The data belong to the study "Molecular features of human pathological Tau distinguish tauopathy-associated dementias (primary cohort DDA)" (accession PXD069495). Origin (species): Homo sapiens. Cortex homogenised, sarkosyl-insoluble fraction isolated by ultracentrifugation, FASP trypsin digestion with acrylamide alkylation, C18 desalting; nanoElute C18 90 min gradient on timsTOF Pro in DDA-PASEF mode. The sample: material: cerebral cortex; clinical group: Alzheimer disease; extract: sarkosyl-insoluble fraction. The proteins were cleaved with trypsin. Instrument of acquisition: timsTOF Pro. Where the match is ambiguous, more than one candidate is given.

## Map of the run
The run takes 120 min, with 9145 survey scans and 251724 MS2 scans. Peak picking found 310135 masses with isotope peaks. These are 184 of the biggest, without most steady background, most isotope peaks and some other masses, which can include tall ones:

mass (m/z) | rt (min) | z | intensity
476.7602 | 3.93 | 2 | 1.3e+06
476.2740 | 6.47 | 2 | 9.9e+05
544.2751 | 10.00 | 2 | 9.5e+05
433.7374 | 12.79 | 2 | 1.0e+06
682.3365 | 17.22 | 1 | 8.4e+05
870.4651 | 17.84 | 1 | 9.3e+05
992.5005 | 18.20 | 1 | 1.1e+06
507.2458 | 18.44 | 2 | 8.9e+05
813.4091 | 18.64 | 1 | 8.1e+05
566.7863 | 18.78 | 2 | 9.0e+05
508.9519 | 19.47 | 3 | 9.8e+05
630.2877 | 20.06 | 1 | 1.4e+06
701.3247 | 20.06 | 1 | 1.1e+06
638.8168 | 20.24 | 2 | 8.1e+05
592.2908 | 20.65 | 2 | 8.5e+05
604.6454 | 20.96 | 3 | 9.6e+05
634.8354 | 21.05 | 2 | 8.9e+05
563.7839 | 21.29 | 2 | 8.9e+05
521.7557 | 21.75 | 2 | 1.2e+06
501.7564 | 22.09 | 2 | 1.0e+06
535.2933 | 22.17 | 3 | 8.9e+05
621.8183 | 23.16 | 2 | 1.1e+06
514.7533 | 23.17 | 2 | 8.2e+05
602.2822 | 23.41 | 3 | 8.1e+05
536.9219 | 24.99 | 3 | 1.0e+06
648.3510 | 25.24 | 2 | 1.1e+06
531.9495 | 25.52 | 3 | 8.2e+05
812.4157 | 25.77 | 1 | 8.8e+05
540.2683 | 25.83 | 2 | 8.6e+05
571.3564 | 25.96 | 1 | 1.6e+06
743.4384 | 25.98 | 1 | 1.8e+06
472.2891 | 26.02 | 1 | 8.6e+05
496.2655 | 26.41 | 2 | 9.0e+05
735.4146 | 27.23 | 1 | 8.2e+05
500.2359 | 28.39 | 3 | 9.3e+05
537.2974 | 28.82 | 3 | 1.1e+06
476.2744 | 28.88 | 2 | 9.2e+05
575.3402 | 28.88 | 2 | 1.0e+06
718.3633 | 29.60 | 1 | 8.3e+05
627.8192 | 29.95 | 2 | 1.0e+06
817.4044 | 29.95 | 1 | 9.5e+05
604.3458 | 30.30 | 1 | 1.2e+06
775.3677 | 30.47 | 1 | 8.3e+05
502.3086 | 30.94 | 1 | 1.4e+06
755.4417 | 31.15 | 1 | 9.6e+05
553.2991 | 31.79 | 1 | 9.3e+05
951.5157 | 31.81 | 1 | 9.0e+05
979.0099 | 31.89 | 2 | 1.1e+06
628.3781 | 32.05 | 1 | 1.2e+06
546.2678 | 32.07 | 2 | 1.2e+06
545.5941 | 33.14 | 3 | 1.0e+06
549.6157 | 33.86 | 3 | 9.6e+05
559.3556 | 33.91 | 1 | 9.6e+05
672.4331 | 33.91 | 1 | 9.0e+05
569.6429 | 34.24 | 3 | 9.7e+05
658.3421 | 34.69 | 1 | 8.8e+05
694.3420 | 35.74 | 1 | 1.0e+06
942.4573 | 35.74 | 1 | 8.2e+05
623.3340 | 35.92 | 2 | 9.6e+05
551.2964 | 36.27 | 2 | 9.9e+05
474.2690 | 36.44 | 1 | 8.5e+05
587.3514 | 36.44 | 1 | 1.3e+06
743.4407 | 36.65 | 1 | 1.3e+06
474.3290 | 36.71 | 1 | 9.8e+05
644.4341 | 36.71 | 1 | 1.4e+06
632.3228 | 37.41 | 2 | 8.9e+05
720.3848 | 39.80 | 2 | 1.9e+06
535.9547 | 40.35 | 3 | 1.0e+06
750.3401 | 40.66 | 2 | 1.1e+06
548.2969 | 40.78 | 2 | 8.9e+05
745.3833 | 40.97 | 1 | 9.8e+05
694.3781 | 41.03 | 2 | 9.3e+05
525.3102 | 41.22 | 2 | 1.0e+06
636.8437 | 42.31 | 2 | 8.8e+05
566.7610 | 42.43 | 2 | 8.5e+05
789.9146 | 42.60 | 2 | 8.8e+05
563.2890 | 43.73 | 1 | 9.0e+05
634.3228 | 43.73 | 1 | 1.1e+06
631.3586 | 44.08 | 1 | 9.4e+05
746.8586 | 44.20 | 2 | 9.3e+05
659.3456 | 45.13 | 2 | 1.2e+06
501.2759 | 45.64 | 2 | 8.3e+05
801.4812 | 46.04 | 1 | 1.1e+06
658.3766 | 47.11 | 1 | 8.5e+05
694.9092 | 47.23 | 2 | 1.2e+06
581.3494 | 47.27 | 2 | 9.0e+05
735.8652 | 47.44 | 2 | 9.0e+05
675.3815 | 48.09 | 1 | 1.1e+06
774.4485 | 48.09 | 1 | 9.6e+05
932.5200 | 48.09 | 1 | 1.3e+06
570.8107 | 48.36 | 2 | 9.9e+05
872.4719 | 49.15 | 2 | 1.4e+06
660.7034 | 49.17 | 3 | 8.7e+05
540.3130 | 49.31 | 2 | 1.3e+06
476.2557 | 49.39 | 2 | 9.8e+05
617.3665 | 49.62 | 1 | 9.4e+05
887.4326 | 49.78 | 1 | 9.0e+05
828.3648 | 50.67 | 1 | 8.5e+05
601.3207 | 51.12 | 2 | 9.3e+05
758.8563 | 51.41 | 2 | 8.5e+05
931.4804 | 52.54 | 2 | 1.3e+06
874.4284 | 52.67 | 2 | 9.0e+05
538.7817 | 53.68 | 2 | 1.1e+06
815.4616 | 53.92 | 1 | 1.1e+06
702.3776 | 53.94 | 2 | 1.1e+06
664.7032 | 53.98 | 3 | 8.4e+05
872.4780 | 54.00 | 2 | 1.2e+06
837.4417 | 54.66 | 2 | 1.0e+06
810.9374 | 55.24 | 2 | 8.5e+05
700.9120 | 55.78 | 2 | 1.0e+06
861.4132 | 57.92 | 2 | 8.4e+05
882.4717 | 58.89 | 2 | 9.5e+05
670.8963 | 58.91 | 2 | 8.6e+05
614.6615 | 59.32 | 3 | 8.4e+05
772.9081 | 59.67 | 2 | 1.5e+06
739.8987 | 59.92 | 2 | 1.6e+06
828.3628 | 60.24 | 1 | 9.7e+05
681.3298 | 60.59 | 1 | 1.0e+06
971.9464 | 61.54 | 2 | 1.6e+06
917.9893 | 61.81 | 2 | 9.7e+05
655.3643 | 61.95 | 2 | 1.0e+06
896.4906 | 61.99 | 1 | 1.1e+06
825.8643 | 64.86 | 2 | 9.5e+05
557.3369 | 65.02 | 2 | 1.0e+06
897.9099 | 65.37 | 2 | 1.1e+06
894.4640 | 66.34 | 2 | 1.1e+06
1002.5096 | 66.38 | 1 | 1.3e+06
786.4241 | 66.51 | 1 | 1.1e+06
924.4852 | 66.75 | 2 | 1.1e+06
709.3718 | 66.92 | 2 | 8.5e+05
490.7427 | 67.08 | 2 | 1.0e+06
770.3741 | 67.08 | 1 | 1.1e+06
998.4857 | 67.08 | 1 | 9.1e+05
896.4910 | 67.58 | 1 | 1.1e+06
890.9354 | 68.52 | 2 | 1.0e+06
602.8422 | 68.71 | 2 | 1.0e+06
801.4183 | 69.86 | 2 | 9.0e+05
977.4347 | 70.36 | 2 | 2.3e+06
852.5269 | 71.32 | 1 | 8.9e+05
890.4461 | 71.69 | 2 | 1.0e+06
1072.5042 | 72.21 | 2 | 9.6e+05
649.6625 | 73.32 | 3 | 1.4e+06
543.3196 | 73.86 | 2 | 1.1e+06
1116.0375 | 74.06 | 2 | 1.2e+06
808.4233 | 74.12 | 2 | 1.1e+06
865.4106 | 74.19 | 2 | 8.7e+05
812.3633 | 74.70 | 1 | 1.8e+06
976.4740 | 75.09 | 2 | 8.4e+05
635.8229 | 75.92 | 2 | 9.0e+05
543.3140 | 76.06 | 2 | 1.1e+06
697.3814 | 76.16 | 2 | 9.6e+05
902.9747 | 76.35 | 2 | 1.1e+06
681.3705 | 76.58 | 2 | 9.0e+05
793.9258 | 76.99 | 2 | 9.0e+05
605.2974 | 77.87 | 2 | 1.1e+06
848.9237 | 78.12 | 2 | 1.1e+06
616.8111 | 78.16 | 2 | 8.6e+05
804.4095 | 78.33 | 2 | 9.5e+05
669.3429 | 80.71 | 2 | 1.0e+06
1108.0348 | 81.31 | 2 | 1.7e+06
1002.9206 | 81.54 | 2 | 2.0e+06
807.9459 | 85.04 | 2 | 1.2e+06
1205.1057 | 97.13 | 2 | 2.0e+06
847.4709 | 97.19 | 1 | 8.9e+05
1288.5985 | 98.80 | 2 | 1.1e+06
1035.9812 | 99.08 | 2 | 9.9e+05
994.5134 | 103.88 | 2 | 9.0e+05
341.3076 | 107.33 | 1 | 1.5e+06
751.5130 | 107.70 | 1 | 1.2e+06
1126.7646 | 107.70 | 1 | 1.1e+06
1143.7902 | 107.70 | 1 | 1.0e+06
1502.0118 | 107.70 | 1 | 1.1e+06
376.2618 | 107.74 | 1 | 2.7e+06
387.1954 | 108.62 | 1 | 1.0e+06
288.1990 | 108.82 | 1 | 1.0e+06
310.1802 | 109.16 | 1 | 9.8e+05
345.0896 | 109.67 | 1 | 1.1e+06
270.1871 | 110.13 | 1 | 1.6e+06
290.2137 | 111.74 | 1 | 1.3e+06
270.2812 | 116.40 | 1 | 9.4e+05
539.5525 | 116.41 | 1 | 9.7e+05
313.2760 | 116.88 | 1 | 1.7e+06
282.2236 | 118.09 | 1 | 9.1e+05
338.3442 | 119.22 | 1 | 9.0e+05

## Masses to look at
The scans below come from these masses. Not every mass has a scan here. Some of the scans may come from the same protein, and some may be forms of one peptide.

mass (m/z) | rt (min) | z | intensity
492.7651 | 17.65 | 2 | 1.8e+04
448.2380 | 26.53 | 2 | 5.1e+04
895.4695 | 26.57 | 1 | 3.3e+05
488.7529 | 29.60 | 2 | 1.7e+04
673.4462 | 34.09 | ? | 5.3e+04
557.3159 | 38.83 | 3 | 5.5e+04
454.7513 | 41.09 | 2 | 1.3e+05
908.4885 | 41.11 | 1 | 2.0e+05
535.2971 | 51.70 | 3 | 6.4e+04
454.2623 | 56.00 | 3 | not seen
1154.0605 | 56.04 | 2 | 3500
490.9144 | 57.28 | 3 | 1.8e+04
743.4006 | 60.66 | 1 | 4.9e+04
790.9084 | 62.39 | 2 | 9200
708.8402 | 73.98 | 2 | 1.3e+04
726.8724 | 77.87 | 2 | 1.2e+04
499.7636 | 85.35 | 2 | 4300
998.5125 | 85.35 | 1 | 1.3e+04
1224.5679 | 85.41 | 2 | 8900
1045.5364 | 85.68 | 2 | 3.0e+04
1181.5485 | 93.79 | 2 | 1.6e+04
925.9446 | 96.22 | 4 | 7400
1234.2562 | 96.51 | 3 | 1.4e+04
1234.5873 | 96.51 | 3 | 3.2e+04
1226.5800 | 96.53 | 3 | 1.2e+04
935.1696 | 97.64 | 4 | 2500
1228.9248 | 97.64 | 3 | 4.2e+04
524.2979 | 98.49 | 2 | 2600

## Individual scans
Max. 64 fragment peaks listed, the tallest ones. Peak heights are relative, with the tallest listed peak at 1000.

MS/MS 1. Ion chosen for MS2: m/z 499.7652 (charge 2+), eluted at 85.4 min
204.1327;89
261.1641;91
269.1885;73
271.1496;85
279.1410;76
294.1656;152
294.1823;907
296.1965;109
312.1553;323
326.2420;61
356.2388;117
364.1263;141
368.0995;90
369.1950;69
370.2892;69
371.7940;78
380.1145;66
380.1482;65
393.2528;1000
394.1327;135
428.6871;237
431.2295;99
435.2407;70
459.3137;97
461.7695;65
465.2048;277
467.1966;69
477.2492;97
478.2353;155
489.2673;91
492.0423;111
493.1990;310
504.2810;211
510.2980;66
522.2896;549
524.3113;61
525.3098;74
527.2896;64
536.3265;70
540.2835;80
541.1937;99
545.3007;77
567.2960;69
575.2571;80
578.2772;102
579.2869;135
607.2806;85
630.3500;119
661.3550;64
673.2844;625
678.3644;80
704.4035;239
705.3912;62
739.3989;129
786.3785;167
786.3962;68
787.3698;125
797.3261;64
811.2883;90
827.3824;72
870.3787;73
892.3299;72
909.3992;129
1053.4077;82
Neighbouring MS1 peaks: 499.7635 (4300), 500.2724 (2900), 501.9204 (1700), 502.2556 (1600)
Best candidate: LVLC(triox)EVFK (probable)
Peak identities: y2 = 294.1823, b3 = 326.2420, internal C(triox)EV = 380.1145, y3 = 393.2528, internal VLC(triox)E = 493.1990, y4-H2O = 504.2810, y4 = 522.2896, y5 = 673.2844, y6 = 786.3785

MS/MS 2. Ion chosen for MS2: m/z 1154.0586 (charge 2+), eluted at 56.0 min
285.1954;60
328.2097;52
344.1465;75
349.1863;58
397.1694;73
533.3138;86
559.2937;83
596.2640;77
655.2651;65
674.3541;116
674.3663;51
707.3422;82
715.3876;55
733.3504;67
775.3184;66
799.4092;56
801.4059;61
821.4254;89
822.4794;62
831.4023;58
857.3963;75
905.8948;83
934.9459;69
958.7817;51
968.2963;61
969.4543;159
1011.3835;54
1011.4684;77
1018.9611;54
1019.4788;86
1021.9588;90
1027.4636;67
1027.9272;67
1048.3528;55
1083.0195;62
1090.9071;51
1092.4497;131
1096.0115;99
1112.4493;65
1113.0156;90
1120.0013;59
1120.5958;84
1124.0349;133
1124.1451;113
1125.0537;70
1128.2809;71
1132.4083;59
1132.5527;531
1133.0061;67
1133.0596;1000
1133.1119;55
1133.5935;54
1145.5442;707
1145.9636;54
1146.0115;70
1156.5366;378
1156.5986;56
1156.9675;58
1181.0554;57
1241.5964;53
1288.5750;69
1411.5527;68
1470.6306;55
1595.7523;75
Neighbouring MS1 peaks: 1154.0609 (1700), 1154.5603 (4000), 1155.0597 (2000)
Best candidate: RLTGFHETSNIN(deam)DFSAGVANR (outside chance); else RLTGFHETSN(deam)INDFSAGVANR (outside chance)
Peak identities (first sequence): y7 = 674.3541, y8 = 821.4254, y19 2+ = 1019.4788, precursor-NH3 2+ = 1145.5442, y15 = 1595.7523

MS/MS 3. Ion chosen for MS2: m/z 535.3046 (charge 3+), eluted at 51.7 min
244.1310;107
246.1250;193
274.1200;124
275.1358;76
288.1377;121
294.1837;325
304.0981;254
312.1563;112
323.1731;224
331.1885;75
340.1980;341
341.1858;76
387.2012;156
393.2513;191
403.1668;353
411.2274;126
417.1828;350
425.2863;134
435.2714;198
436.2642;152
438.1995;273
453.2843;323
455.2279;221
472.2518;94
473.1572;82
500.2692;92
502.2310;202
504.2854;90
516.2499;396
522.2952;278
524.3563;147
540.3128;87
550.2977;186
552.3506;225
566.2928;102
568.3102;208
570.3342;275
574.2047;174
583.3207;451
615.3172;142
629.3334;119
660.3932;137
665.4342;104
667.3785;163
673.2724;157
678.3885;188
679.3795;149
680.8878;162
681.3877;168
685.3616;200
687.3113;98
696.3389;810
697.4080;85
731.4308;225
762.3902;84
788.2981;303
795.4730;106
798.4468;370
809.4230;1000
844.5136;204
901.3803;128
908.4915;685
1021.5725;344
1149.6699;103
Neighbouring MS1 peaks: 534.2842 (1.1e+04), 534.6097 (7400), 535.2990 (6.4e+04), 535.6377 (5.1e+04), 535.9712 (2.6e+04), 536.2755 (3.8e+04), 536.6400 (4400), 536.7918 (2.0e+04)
Compared with scan 1, the neutral mass is about 605.38 Da heavier. The peaks in common include scan 1's y2, y3 and y4.
Best candidate: KDPNKLVLC(pam)EVFK (secure)
Peak identities: b2 = 244.1310, internal LC(pam) = 288.1377, y2 = 294.1837, internal C(pam)E = 304.0981, b3-H2O = 323.1731, b6-NH3 2+ = 340.1980, b3 = 341.1858, y3 = 393.2513, internal C(pam)EV = 403.1668, internal LC(pam)E = 417.1828, b4-NH3 = 438.1995, internal PNKL = 453.2843, b4 = 455.2279, y4-H2O = 504.2854, internal VLC(pam)E = 516.2499, y4 = 522.2952, internal PNKLV = 552.3506, b5-NH3 = 566.2928, b5 = 583.3207, internal PNKLVL = 665.4342, b6-H2O = 678.3885, b6-NH3 = 679.3795, y11 2+ = 680.8878, y11 2+ isotope = 681.3877, y5 = 696.3389, b7 = 795.4730, y6 = 809.4230, y7 = 908.4915, y8 = 1021.5725, y9 = 1149.6699

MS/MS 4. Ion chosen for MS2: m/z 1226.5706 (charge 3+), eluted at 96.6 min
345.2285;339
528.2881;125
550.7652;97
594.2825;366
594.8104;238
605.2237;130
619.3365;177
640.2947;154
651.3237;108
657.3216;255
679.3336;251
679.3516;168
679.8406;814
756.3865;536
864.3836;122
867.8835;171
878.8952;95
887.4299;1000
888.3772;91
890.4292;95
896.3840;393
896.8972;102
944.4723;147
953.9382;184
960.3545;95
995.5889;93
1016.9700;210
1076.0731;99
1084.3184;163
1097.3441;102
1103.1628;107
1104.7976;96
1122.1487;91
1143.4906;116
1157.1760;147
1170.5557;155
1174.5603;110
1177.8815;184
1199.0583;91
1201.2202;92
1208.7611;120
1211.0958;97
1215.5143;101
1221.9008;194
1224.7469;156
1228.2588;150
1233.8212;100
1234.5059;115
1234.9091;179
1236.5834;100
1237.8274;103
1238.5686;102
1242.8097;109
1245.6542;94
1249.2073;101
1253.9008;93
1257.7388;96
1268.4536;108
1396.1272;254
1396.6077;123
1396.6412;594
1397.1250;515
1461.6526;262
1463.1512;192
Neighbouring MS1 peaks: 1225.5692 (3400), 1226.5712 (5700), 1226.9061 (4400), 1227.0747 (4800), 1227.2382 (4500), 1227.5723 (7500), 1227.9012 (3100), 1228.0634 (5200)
Best candidate: IAGTNAEVMPAQWEFQIGPC(triox)EGISM(ox)GDHLWVAR (outside chance)
Peak identities: y3 = 345.2285, b6 = 528.2881, y9 2+ = 550.7652, y10 2+ = 594.2825, b7-NH3 = 640.2947, b7 = 657.3216, y12 2+ = 679.3336, b8 = 756.3865, y15 2+ = 867.8835, b9 = 887.4299, y16 2+ = 896.3840, y18 2+ = 1016.9700, y10-NH3 = 1170.5557, y24 2+ = 1396.1272, y25 2+ = 1461.6526

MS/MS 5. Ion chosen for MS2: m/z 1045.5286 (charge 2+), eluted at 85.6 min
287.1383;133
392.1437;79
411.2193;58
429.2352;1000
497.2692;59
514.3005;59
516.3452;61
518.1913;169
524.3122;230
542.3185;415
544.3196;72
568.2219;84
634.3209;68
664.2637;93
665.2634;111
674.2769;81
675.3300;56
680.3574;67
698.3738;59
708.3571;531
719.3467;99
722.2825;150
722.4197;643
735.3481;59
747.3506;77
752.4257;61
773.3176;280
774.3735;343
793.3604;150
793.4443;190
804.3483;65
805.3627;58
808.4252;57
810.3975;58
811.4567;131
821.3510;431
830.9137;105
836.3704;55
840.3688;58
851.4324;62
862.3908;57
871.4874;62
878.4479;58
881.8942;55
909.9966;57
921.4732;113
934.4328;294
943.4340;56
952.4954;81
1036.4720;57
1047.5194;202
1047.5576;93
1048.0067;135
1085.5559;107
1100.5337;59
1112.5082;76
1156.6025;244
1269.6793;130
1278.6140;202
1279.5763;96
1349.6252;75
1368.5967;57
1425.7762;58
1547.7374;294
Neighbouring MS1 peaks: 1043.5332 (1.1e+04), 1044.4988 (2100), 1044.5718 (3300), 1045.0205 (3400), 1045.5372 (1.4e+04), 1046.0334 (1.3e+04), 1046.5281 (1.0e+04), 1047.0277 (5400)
Best candidate: VC(pam)EDFGVIATFDPKPIPGN (secure)
Peak identities: y3 = 287.1383, internal EDF = 392.1437, y5 = 497.2692, b4 = 518.1913, b5 = 665.2634, b6 = 722.2825, y7 = 722.4197, a7 = 793.3604, b7 = 821.3510, b8 = 934.4328, y10 = 1085.5559, y11 = 1156.6025, y12 = 1269.6793, b12 = 1368.5967, y14 = 1425.7762

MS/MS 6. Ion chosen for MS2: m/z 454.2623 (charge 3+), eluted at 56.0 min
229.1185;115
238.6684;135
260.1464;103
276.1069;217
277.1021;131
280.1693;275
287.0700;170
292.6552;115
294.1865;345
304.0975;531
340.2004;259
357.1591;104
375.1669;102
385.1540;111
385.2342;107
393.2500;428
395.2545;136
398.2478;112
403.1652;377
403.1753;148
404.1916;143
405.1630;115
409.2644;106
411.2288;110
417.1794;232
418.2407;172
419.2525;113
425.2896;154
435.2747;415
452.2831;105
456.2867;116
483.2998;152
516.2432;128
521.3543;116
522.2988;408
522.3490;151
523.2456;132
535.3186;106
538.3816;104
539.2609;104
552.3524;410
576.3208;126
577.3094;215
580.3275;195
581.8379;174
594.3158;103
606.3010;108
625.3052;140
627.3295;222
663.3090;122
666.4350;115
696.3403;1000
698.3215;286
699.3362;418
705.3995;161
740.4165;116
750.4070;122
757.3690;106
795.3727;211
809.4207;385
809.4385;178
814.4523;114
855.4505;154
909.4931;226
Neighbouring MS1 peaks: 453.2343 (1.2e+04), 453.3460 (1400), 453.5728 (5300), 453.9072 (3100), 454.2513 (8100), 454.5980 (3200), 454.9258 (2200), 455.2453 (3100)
Relative to scan 3, this peptide measures about 243.13 Da lighter. Recurring here: that scan's y2, y3, y4, y5 and y6. Shifted by that mass: that scan's b5 to 340.2004 (b3 here), b7 to 552.3524 (b5 here).
Best candidate: PNKLVLC(pam)EVFK (secure)
Peak identities: y2 = 294.1865, b3 = 340.2004, internal C(pam)EV-H2O = 385.1540, y3 = 393.2500, internal C(pam)EV = 403.1652, internal LC(pam)E = 417.1794, b4-H2O = 435.2747, y4 = 522.2988, b5-NH3 = 535.3186, b5 = 552.3524, y5 = 696.3403, y6 = 809.4207

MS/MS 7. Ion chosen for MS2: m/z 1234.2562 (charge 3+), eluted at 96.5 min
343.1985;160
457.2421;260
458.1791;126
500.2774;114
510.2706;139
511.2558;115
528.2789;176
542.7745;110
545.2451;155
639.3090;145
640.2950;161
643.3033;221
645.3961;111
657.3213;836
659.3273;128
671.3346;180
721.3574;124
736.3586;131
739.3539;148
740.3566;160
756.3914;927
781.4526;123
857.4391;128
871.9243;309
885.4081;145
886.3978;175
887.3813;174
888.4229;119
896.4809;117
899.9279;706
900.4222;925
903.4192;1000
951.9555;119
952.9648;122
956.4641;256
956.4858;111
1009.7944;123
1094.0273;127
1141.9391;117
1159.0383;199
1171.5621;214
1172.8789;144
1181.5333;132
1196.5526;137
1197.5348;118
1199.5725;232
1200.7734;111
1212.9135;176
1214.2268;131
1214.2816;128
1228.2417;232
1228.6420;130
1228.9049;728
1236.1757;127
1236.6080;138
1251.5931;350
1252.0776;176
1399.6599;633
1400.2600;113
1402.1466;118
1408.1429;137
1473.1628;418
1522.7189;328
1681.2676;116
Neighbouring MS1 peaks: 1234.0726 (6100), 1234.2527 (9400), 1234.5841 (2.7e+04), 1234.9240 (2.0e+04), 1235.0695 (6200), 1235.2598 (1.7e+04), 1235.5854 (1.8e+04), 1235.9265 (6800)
Best candidate: IAGTNAEVM(ox)PAQWEFQIGPC(pam)EGISMGDHLWVAR (probable)
Peak identities: b4 = 343.1985, b5 = 457.2421, b6-H2O = 510.2706, b6-NH3 = 511.2558, b6 = 528.2789, y9 2+ = 542.7745, b7-H2O = 639.3090, b7-NH3 = 640.2950, b7 = 657.3213, y12 2+ = 671.3346, b8-NH3 = 739.3539, b8 = 756.3914, y6 = 781.4526, b9-H2O = 885.4081, b9-NH3 = 886.3978, y7 = 896.4809, y16 2+ = 899.9279, y16 2+ isotope = 900.4222, b9 = 903.4192, y17 2+ = 956.4641, y19 2+ = 1094.0273, y10 = 1171.5621, y31 3+ = 1172.8789, y32 3+ = 1196.5526, b12 = 1199.5725, precursor-CH4SO 3+ = 1212.9135, precursor-H2O 3+ = 1228.2417, y21 2+ = 1251.5931, y24 2+ = 1399.6599, y25 2+ = 1473.1628, y26 2+ = 1522.7189

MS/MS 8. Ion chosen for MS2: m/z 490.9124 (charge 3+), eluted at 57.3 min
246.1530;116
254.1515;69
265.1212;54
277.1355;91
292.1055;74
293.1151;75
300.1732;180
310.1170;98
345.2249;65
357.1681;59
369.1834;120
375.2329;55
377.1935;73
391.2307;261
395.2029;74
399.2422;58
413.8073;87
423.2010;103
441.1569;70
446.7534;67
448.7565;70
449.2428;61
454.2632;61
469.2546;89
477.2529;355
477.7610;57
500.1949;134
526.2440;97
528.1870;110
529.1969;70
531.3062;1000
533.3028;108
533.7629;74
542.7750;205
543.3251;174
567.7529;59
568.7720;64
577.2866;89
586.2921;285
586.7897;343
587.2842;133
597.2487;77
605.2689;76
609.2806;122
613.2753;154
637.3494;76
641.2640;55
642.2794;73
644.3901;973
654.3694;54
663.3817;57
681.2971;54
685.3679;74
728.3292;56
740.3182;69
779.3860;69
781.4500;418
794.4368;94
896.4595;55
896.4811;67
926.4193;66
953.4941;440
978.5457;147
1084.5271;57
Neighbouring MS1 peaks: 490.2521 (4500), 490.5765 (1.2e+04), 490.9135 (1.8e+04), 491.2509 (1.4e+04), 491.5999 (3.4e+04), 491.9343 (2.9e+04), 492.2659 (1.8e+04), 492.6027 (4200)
Relative to scan 7, this peptide measures about 2230.03 Da lighter. Shared peaks include scan 7's y6, y7 and y9 2+.
Best candidate: EGISMGDHLWVAR (secure)
Peak identities: y2 = 246.1530, internal LW = 300.1732, internal GDH = 310.1170, y3 = 345.2249, b4-H2O = 369.1834, y6 2+ = 391.2307, internal LWV = 399.2422, internal GDHL = 423.2010, internal MGDH = 441.1569, y8 2+ = 477.2529, y4 = 531.3062, y9-H2O 2+ = 533.7629, y9 2+ = 542.7750, y10-H2O 2+ = 577.2866, y10 2+ = 586.2921, y10 2+ isotope = 586.7897, b11 2+ = 613.2753, y5 = 644.3901, y6 = 781.4500, y7 = 896.4811, y8 = 953.4941, y9 = 1084.5271

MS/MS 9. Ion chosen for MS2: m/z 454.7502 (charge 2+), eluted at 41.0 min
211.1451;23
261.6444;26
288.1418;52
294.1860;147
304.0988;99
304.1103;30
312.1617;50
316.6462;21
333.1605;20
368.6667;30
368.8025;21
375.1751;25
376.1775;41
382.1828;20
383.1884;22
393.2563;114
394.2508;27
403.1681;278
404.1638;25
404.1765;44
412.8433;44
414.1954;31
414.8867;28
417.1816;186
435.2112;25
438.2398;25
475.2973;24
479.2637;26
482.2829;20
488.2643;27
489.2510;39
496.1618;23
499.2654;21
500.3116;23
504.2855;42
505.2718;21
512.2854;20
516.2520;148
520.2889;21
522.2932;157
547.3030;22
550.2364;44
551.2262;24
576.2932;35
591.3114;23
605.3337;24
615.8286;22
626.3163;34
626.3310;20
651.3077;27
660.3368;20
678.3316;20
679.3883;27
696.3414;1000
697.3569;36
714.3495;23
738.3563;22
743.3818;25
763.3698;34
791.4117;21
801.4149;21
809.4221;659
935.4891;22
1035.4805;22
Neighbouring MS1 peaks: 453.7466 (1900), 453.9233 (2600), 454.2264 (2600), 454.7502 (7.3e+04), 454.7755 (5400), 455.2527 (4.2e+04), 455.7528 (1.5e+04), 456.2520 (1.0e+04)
Against scan 6, the neutral mass is about 452.28 Da lighter. Recurring here: scan 6's y2, y3, y4, y5 and y6.
Best candidate: VLC(pam)EVFK (secure)
Peak identities: internal LC(pam) = 288.1418, y2 = 294.1860, internal C(pam)E = 304.0988, y3 = 393.2563, internal C(pam)EV = 403.1681, internal LC(pam)E = 417.1816, y4-H2O = 504.2855, y4-NH3 = 505.2718, b4 = 516.2520, y4 = 522.2932, internal C(pam)EVF = 550.2364, y5-H2O = 678.3316, y5 = 696.3414, y6-H2O = 791.4117, y6 = 809.4221

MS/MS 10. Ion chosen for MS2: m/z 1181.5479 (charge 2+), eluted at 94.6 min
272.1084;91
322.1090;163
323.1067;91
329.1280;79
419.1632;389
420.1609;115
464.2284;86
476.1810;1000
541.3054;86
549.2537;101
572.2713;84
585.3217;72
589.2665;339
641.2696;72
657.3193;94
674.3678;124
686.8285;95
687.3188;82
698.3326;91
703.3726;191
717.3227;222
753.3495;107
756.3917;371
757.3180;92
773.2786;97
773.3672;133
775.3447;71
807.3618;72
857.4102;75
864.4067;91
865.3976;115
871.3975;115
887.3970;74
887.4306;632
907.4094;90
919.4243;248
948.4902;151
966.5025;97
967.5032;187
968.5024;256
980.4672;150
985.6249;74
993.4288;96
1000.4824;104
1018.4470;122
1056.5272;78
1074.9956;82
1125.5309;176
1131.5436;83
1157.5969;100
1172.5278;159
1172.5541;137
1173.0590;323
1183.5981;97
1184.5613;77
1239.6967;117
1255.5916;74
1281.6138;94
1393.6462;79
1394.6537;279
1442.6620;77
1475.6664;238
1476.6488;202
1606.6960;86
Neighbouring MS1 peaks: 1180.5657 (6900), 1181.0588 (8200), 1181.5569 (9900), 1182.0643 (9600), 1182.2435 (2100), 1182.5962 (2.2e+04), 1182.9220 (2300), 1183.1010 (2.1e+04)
Best candidate: IAGTNAEVMPAQWEFQIGPC(pam)E (secure)
Peak identities: internal PC(pam) = 272.1084, y2 = 322.1090, internal GPC(pam) = 329.1280, y3 = 419.1632, y4 = 476.1810, y5 = 589.2665, b7 = 657.3193, y6 = 717.3227, b8 = 756.3917, y7 = 864.4067, b9 = 887.4306, y8 = 993.4288, precursor-H2O 2+ = 1172.5278, b12 = 1183.5981, y12 = 1475.6664, y13 = 1606.6960

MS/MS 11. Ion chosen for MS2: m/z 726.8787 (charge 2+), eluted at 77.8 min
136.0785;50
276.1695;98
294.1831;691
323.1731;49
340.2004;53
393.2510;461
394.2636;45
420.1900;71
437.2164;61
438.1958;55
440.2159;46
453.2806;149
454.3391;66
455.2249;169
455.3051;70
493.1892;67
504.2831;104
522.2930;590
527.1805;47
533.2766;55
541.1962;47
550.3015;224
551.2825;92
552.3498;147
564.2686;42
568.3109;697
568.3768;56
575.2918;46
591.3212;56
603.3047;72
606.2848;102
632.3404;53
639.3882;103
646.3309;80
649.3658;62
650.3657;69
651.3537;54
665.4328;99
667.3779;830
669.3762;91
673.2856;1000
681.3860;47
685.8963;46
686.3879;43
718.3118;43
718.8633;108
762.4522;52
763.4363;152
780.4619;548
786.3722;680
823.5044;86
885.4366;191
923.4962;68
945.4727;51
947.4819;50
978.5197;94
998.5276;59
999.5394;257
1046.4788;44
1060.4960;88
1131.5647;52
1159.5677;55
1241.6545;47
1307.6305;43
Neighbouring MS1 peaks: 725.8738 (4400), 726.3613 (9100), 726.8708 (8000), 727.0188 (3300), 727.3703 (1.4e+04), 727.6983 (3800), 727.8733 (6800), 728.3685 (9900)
Against scan 1, the neutral mass is about 454.23 Da heavier. Shared peaks include scan 1's y2, y3, y4, y5 and y6. Moved by the same mass: scan 1's b3 to 780.4619 (b7 here).
Best candidate: DPNKLVLC(triox)EVFK (probable)
Peak identities: y2-H2O = 276.1695, y2 = 294.1831, internal PNK = 340.2004, y3 = 393.2510, b4-H2O = 437.2164, b4-NH3 = 438.1958, internal PNKL = 453.2806, internal KLVL = 454.3391, b4 = 455.2249, y4-H2O = 504.2831, y4 = 522.2930, internal C(triox)EVF = 527.1805, b5-H2O = 550.3015, b5-NH3 = 551.2825, internal PNKLV = 552.3498, b5 = 568.3109, b6-H2O = 649.3658, internal PNKLVL = 665.4328, b6 = 667.3779, y5 = 673.2856, b7-H2O = 762.4522, b7-NH3 = 763.4363, b7 = 780.4619, y6 = 786.3722, y7 = 885.4366, y8 = 998.5276, b9 = 1060.4960, b10 = 1159.5677

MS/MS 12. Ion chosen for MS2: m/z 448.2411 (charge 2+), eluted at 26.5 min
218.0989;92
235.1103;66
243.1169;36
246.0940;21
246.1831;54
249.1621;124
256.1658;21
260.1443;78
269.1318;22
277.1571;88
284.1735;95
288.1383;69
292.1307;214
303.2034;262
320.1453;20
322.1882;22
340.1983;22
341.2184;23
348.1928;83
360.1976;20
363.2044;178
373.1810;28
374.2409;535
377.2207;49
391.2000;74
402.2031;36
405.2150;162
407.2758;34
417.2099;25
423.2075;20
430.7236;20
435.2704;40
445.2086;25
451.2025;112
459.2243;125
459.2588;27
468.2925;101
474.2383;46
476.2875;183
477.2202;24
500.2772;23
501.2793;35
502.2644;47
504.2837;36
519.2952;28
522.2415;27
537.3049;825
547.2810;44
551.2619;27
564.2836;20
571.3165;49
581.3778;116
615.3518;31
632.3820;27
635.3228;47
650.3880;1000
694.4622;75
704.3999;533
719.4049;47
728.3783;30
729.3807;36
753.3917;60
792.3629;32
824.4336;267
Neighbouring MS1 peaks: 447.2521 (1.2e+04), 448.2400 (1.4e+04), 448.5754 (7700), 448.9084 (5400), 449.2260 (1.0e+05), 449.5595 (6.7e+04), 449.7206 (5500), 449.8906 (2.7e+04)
Best candidate: AC(pam)LYAGVK (secure)
Peak identities: a2 = 218.0989, internal YA = 235.1103, b2 = 246.0940, y2 = 246.1831, internal LY-CO = 249.1621, internal C(pam)L-CO = 260.1443, internal LY = 277.1571, internal C(pam)L = 288.1383, internal YAG = 292.1307, y3 = 303.2034, internal LYA = 348.1928, y4 = 374.2409, internal YAGV = 391.2000, internal LYAG = 405.2150, internal C(pam)LY = 451.2025, b4 = 522.2415, y5 = 537.3049, y6 = 650.3880, y7 = 824.4336

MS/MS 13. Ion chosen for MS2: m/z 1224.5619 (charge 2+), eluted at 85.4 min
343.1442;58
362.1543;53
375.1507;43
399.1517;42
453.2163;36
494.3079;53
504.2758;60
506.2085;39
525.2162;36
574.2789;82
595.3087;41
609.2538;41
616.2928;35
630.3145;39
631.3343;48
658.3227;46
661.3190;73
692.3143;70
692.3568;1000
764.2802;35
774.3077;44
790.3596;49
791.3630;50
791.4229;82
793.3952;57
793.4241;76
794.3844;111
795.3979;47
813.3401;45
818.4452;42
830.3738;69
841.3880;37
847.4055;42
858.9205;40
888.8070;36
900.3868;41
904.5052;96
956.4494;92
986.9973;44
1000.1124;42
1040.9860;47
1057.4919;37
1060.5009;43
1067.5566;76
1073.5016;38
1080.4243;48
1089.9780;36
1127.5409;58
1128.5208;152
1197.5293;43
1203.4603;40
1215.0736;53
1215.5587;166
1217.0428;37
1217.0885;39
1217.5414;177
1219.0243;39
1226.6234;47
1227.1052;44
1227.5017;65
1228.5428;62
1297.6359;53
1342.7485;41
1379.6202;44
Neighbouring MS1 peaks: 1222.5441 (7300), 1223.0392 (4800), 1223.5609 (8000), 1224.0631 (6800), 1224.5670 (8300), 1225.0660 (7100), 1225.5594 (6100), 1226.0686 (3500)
Best candidate: GSSTLQSEGSNSDMYLVPAAMFR (probable)
Peak identities: b6 = 574.2789, y5 = 595.3087, b7 = 661.3190, y12-NH3 2+ = 692.3143, y6 = 692.3568, b8 = 790.3596, b8 isotope = 791.3630, y7 = 791.4229, y8 = 904.5052, y9 = 1067.5566, precursor-H2O 2+ = 1215.5587

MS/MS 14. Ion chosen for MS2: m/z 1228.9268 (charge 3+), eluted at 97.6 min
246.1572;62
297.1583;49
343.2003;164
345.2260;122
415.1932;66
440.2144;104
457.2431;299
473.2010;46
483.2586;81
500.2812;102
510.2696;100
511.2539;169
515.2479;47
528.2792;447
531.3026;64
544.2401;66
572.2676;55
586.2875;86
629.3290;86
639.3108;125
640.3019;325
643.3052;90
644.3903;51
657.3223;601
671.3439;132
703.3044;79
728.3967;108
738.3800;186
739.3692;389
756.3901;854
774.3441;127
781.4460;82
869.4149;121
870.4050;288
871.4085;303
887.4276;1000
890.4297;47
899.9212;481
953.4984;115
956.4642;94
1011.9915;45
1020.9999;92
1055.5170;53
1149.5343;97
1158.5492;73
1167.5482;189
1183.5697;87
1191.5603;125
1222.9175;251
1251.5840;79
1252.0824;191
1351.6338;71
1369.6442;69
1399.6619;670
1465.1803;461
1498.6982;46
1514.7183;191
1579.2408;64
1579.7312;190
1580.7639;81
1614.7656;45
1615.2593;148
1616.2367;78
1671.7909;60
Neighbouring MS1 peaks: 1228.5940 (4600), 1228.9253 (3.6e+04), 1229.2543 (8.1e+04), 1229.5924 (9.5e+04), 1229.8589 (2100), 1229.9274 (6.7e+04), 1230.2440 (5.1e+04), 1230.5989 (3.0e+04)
Relative to scan 7, the neutral mass is about 15.99 Da lighter. The peaks in common include that scan's b7, b8, y6, y12 2+, y16 2+, y17 2+, y21 2+ and y24 2+. Shifted by that mass, divided by the ion's charge: that scan's b9 to 887.4276, b12 to 1183.5697, y25 2+ to 1465.1803, y26 2+ to 1514.7183, y31 3+ to 1167.5482.
Best candidate: IAGTNAEVMPAQWEFQIGPC(pam)EGISMGDHLWVAR (secure)
Peak identities: y2 = 246.1572, internal PAQ = 297.1583, b4 = 343.2003, y3 = 345.2260, b5-NH3 = 440.2144, b5 = 457.2431, a6 = 500.2812, b6-H2O = 510.2696, b6-NH3 = 511.2539, b6 = 528.2792, y4 = 531.3026, y10 2+ = 586.2875, a7 = 629.3290, b7-H2O = 639.3108, b7-NH3 = 640.3019, y5 = 644.3903, b7 = 657.3223, y12 2+ = 671.3439, a8 = 728.3967, b8-H2O = 738.3800, b8-NH3 = 739.3692, b8 = 756.3901, y6 = 781.4460, b9-H2O = 869.4149, b9-NH3 = 870.4050, y15 2+ = 871.4085, b9 = 887.4276, y16 2+ = 899.9212, y8 = 953.4984, y17 2+ = 956.4642, y18-NH3 2+ = 1011.9915, b11 = 1055.5170, y20-H2O 2+ = 1149.5343, y20 2+ = 1158.5492, y31 3+ = 1167.5482, b12 = 1183.5697, precursor-H2O 3+ = 1222.9175, y21 2+ = 1251.5840, y21 2+ isotope = 1252.0824, b13-H2O = 1351.6338, b13 = 1369.6442, y24 2+ = 1399.6619, y25 2+ = 1465.1803, b14 = 1498.6982, y26 2+ = 1514.7183, y27 2+ = 1579.2408, y27 2+ isotope = 1579.7312, y28 2+ = 1614.7656, y28 2+ isotope = 1615.2593, y29 2+ = 1671.7909

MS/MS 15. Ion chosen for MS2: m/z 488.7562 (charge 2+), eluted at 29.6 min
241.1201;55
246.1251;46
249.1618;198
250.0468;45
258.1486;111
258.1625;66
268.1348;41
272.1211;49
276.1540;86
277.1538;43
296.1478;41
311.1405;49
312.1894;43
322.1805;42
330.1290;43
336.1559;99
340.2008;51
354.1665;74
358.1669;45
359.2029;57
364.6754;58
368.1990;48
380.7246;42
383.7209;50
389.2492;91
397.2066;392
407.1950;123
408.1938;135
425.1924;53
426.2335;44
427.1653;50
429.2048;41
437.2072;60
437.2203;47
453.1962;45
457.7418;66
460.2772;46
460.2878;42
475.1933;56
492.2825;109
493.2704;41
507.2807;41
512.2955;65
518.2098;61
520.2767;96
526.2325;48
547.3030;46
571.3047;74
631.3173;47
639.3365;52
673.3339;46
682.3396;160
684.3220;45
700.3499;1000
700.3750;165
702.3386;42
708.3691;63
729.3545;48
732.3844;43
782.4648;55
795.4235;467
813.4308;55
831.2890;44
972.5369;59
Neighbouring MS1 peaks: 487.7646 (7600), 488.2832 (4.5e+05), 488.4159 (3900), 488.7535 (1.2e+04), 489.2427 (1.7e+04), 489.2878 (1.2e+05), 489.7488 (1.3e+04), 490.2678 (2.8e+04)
Best candidate: YIEE(-h2o)AIEK (favoured); else YIE(-h2o)EAIEK (outside chance)
Peak identities (first sequence): a2 = 249.1618, y2 = 276.1540, b2 = 277.1538, internal IEE(-h2o)-H2O = 336.1559, internal IEE(-h2o) = 354.1665, y4 = 460.2772, y5 = 571.3047, y6-H2O = 682.3396, y6 = 700.3499, y7-H2O = 795.4235, y7 = 813.4308

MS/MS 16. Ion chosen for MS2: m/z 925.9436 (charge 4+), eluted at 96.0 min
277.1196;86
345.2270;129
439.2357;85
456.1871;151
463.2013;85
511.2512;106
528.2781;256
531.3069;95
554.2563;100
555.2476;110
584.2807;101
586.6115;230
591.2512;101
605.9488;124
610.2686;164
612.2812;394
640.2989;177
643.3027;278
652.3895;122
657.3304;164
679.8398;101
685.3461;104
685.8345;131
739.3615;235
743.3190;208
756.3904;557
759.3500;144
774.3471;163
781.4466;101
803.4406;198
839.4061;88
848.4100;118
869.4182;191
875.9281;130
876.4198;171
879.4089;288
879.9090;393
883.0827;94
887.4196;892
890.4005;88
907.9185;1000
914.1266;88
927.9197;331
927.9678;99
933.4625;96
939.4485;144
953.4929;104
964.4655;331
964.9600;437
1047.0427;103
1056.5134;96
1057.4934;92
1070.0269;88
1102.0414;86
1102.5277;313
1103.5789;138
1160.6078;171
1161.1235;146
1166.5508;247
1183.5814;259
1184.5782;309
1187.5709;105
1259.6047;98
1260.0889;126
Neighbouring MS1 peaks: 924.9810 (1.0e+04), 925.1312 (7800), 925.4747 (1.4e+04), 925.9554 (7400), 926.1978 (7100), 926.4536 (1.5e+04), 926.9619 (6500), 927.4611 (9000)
The same neutral mass as scan 7, at another charge and at about the same time. A modification may sit on another residue here, which would move the fragments between the two sites. Shared peaks include that scan's b6, b7, b8 and y6.
Best candidate: IAGTNAEVMPAQWEFQIGPC(pam)EGISM(ox)GDHLWVAR (secure)
Peak identities: internal EF = 277.1196, y3 = 345.2270, b5-H2O = 439.2357, internal WEF = 463.2013, b6-NH3 = 511.2512, b6 = 528.2781, y4 = 531.3069, y14 3+ = 554.2563, y15 3+ = 586.6115, internal PAQWE = 612.2812, b7-NH3 = 640.2989, y17 3+ = 643.3027, b7 = 657.3304, b8-NH3 = 739.3615, b8 = 756.3904, internal PAQWEF = 759.3500, y6 = 781.4466, b9-H2O = 869.4182, y16-CH4SO 2+ = 875.9281, y15 2+ = 879.4089, y31 4+ = 879.9090, b9 = 887.4196, y16 2+ = 907.9185, y8 = 953.4929, y17 2+ = 964.4655, y17 2+ isotope = 964.9600, y19-CH4SO 2+ = 1070.0269, y19 2+ = 1102.0414, y20 2+ = 1166.5508, b12 = 1183.5814, b12 isotope = 1184.5782, y10 = 1187.5709, y21 2+ = 1259.6047

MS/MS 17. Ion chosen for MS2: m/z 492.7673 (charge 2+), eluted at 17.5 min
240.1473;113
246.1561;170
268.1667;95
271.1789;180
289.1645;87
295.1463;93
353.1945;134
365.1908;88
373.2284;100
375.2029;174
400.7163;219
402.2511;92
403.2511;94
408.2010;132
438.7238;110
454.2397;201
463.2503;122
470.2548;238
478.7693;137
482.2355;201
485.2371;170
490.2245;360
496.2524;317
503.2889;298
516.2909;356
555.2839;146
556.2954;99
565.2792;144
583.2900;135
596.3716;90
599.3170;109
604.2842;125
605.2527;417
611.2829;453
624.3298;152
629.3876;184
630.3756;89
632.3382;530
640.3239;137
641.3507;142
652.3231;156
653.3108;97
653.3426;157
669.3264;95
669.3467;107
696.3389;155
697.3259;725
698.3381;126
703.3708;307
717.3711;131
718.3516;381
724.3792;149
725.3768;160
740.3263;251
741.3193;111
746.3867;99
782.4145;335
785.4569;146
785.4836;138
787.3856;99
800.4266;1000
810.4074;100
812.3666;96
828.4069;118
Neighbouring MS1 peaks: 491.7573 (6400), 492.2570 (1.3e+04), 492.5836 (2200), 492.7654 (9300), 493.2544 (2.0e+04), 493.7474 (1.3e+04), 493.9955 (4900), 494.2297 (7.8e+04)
Best candidate: (fo)-RPAETNLR (probable)
Peak identities: y2-NH3 = 271.1789, b3 = 353.1945, y7 2+ = 400.7163, y3 = 402.2511, a4 = 454.2397, b4 = 482.2355, y4 = 503.2889, a5 = 555.2839, b5-H2O = 565.2792, b5 = 583.2900, y5 = 632.3382, a6 = 669.3264, b6 = 697.3259, y6 = 703.3708, y7-H2O = 782.4145, y7 = 800.4266, b7 = 810.4074

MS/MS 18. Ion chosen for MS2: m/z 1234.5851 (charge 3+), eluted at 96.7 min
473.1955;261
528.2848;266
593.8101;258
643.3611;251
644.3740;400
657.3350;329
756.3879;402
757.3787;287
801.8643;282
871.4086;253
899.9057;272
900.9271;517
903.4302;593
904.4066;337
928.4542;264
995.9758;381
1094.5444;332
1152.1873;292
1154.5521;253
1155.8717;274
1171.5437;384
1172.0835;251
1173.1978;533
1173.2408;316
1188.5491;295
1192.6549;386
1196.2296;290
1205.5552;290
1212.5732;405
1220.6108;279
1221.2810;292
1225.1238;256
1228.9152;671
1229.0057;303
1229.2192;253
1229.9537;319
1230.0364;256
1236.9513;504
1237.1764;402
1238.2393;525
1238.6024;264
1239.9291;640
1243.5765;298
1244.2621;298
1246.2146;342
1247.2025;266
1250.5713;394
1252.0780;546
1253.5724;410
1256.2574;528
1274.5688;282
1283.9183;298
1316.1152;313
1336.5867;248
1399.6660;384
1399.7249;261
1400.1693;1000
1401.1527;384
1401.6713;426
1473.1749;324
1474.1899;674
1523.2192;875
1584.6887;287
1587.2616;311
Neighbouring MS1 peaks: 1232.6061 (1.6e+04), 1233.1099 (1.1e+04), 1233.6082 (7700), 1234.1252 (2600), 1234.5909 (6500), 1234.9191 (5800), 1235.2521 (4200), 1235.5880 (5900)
Relative to scan 7, this peptide measures about 0.99 Da heavier. Shared peaks include scan 7's b6, b8 and b9. Moved by the same mass, divided by the ion's charge: scan 7's y21 2+ to 1252.0780, y24 2+ to 1400.1693, y26 2+ to 1523.2192.
Best candidate: IAGTNAEVM(ox)PAQWEFQ(deam)IGPC(pam)EGISMGDHLWVAR (uncertain); else IAGTNAEVM(ox)PAQWEFQIGPC(pam)EGISMGDHLWVAR isolated at M+1 (outside chance)
Peak identities (first sequence): b6 = 528.2848, b8 = 756.3879, y15 2+ = 871.4086, y16 2+ = 899.9057, b9 = 903.4302, y10-NH3 = 1154.5521, precursor-NH3 3+ = 1228.9152, y21-NH3 2+ = 1243.5765, y21 2+ = 1252.0780, y22 2+ = 1316.1152, y24 2+ = 1400.1693, y26 2+ = 1523.2192

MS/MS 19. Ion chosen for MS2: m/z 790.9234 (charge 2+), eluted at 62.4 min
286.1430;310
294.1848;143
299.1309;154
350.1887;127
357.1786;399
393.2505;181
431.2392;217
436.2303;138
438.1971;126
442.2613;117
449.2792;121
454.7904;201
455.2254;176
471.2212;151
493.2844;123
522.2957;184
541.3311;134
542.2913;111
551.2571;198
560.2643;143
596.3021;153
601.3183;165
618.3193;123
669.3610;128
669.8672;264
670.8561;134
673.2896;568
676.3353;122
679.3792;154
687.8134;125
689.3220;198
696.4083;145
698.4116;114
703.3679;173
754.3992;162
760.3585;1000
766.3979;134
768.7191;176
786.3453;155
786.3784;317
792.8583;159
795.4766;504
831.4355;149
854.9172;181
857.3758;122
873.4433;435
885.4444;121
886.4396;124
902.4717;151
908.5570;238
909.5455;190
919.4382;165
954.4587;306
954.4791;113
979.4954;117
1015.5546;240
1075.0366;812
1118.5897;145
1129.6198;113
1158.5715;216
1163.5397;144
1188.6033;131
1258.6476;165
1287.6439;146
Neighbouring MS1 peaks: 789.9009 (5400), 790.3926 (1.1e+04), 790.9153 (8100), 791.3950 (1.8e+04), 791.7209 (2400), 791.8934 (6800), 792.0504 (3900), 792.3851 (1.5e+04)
Against scan 3, this peptide measures about 23.06 Da lighter. Recurring here: scan 3's b4, b7, y2, y3 and y4. Shifted by that mass, divided by the ion's charge: scan 3's y5 to 673.2896, y6 to 786.3784, y7 to 885.4444, y11 2+ to 669.3610.
Best candidate: KDPNKLVLC(triox)EVFK (probable)
Peak identities: y2 = 294.1848, y3 = 393.2505, b4-NH3 = 438.1971, b8 2+ = 454.7904, b4 = 455.2254, y4 = 522.2957, y11 2+ = 669.3610, y5 = 673.2896, b6-NH3 = 679.3792, b6 = 696.4083, y6 = 786.3784, b7 = 795.4766, y7 = 885.4444, b8 = 908.5570, b10 = 1188.6033, b11 = 1287.6439

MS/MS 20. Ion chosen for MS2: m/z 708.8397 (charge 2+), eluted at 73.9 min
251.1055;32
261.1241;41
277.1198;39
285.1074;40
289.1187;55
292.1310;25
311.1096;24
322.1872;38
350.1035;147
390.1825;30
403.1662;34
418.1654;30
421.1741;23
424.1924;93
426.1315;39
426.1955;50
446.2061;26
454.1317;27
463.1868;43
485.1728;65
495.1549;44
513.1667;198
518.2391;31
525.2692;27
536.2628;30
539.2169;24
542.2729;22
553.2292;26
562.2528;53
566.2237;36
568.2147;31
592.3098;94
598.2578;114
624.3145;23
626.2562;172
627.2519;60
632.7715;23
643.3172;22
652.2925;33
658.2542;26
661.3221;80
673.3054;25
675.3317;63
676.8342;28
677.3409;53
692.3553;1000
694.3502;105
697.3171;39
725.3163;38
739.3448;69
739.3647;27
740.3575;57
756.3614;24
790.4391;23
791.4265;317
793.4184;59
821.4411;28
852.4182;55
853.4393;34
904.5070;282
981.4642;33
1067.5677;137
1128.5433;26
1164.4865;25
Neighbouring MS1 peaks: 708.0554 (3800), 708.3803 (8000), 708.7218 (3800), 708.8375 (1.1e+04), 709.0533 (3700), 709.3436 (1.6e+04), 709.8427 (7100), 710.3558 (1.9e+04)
Compared with scan 13, the neutral mass is about 1031.44 Da lighter. Shared peaks include scan 13's y6, y7, y8 and y9.
Best candidate: SDM(ox)YLVPAAMFR (probable)
Peak identities: y2 = 322.1872, b3 = 350.1035, internal M(ox)YL = 424.1924, internal DM(ox)Y = 426.1315, a4 = 485.1728, b4-H2O = 495.1549, b4 = 513.1667, internal DM(ox)YL = 539.2169, b5-CH4SO = 562.2528, a5 = 598.2578, b5 = 626.2562, b6-CH4SO = 661.3221, y6-NH3 = 675.3317, precursor-CH4SO 2+ = 676.8342, y6 = 692.3553, b6 = 725.3163, y7 = 791.4265, y8 = 904.5070, y9 = 1067.5677

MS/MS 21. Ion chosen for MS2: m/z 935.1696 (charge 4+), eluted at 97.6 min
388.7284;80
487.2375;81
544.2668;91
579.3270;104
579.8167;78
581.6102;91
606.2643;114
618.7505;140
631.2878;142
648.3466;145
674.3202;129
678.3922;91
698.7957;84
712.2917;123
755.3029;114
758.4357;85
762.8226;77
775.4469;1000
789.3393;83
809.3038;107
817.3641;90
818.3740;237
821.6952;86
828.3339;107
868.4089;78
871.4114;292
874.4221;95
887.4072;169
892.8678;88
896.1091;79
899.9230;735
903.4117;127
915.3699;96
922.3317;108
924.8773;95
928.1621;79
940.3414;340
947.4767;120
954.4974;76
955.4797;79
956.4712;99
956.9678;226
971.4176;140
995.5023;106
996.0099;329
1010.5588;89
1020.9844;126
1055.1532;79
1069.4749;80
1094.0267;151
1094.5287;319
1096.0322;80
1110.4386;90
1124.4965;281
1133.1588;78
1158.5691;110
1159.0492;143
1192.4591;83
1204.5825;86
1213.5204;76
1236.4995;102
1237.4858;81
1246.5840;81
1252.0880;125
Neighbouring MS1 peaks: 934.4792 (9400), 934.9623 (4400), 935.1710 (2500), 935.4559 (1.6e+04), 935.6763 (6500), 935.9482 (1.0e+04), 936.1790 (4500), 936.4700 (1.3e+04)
Best candidate: IAGTNAEVMPAQWEFQIGPC(pam)EGISMGDHLWVAR plus an iron(III) ion in place of three protons (+52.911 Da), site not determined (uncertain)
Peak identities: b8 = 809.3038, y15 2+ = 871.4114, y16 2+ = 899.9230, b9-H2O = 922.3317, b9 = 940.3414, y17-H2O 2+ = 947.4767, y17 2+ = 956.4712, y19 2+ = 1094.0267, y19 2+ isotope = 1094.5287, y20 2+ = 1158.5691, b12 = 1236.4995

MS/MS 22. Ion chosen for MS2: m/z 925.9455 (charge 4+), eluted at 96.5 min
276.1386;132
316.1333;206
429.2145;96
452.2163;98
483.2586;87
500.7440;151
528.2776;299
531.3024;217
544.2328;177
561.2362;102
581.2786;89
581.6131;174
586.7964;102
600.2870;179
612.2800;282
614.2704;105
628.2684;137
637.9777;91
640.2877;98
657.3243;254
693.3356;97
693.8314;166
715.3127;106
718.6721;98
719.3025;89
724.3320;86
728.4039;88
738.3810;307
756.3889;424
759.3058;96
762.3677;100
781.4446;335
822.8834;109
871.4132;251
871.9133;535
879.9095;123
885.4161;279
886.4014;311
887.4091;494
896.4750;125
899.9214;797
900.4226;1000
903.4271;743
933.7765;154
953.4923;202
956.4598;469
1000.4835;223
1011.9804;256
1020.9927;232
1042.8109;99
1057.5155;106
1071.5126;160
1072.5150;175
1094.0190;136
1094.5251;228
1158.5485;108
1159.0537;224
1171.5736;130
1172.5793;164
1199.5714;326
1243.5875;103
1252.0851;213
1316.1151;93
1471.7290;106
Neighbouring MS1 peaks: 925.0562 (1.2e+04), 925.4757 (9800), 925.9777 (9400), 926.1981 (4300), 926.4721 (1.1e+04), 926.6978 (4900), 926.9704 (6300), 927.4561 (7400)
Same neutral mass as scan 7, in a different charge state and at about the same time. Recurring here: scan 7's b9, b12, y6, y7, y10, y16 2+, y17 2+ and y19 2+.
Best candidate: IAGTNAEVM(ox)PAQWEFQIGPC(pam)EGISMGDHLWVAR (secure)
Peak identities: internal M(ox)PA = 316.1333, b6 = 528.2776, y4 = 531.3024, y15 3+ = 581.2786, y15 3+ isotope = 581.6131, y16 3+ = 600.2870, internal PAQWE = 612.2800, y17 3+ = 637.9777, b7-NH3 = 640.2877, b7 = 657.3243, b8-H2O = 738.3810, b8 = 756.3889, y6 = 781.4446, y14 2+ = 822.8834, y15 2+ = 871.4132, y31 4+ = 879.9095, b9-H2O = 885.4161, b9-NH3 = 886.4014, y7 = 896.4750, y16 2+ = 899.9214, y16 2+ isotope = 900.4226, b9 = 903.4271, y8 = 953.4923, y17 2+ = 956.4598, b10 = 1000.4835, y18-NH3 2+ = 1011.9804, b11 = 1071.5126, b11 isotope = 1072.5150, y19 2+ = 1094.0190, y19 2+ isotope = 1094.5251, y20 2+ = 1158.5485, y20 2+ isotope = 1159.0537, y10 = 1171.5736, y10 isotope = 1172.5793, b12 = 1199.5714

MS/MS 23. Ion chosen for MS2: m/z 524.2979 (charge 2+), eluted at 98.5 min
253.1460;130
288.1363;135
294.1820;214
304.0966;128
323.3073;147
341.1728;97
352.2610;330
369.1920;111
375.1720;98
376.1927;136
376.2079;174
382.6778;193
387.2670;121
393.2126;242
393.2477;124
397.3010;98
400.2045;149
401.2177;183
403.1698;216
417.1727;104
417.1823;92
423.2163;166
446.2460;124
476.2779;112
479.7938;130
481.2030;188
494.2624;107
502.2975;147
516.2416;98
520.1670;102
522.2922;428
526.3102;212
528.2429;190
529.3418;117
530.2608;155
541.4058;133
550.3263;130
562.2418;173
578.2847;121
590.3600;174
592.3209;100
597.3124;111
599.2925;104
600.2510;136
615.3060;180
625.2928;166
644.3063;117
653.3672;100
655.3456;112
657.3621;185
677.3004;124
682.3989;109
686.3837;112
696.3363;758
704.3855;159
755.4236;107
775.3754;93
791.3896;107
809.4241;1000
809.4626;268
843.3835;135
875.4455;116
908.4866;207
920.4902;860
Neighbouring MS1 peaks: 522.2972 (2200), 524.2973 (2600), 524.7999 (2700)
Relative to scan 1, the neutral mass is about 49.07 Da heavier. Recurring here: that scan's y2, y3 and y4.
Best candidate: (+26)-LVLC(pam)EVFK (probable)
Peak identities: y2 = 294.1820, b3 = 352.2610, y3 = 393.2477, internal LC(pam)E = 417.1823, y4 = 522.2922, b4 = 526.3102, b5 = 655.3456, y5 = 696.3363, y6 = 809.4241, y7 = 908.4866

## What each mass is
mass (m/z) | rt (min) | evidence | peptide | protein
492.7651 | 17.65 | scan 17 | (fo)-RPAETNLR | GLUL
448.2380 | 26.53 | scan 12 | AC(pam)LYAGVK | GLUL
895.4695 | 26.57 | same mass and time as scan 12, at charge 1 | AC(pam)LYAGVK | GLUL
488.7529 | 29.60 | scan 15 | YIEE(-h2o)AIEK (site uncertain) | GLUL
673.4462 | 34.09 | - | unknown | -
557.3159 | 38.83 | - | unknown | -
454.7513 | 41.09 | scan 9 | VLC(pam)EVFK | GLUL
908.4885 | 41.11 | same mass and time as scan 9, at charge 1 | VLC(pam)EVFK | GLUL
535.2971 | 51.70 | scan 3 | KDPNKLVLC(pam)EVFK | GLUL
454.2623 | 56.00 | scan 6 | PNKLVLC(pam)EVFK | GLUL
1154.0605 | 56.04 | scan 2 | RLTGFHETSNIN(deam)DFSAGVANR (only a guess) | GLUL, if the peptide is right
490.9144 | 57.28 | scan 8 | EGISMGDHLWVAR | GLUL
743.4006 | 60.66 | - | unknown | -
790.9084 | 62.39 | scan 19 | KDPNKLVLC(triox)EVFK | GLUL
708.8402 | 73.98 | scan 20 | SDM(ox)YLVPAAMFR | GLUL
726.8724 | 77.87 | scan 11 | DPNKLVLC(triox)EVFK | GLUL
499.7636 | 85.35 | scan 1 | LVLC(triox)EVFK | GLUL
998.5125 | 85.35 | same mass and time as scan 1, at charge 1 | LVLC(triox)EVFK | GLUL
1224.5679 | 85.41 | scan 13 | GSSTLQSEGSNSDMYLVPAAMFR | GLUL
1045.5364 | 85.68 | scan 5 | VC(pam)EDFGVIATFDPKPIPGN | GLUL
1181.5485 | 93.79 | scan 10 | IAGTNAEVMPAQWEFQIGPC(pam)E | GLUL
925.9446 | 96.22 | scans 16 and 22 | IAGTNAEVMPAQWEFQIGPC(pam)EGISM(ox)GDHLWVAR | GLUL
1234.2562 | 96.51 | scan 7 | IAGTNAEVM(ox)PAQWEFQIGPC(pam)EGISMGDHLWVAR | GLUL
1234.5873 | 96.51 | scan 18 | IAGTNAEVM(ox)PAQWEFQ(deam)IGPC(pam)EGISMGDHLWVAR (uncertain) | GLUL, if the peptide is right
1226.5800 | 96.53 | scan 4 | IAGTNAEVMPAQWEFQIGPC(triox)EGISM(ox)GDHLWVAR (only a guess) | GLUL, if the peptide is right
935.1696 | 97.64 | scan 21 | IAGTNAEVMPAQWEFQIGPC(pam)EGISMGDHLWVAR + an iron(III) ion in place of three protons (+52.911 Da) (site open) (only a guess) | GLUL, if the peptide is right
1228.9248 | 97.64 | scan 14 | IAGTNAEVMPAQWEFQIGPC(pam)EGISMGDHLWVAR | GLUL
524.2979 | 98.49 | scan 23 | (+26)-LVLC(pam)EVFK | GLUL

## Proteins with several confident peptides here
- Scans 1, 3, 5, 6, 7, 8, 9, 10, 11, 12, 13, 14, 15, 16, 17, 19, 20, 22 and 23: 14 peptides of Glutamine synthetase (GLUL, P15104). These scans cover residues 64-86, 91-103, 107-114, 182-222, 228-246 and 269-276 of its 373 residues. Scans 2, 4, 18 and 21 may belong here too.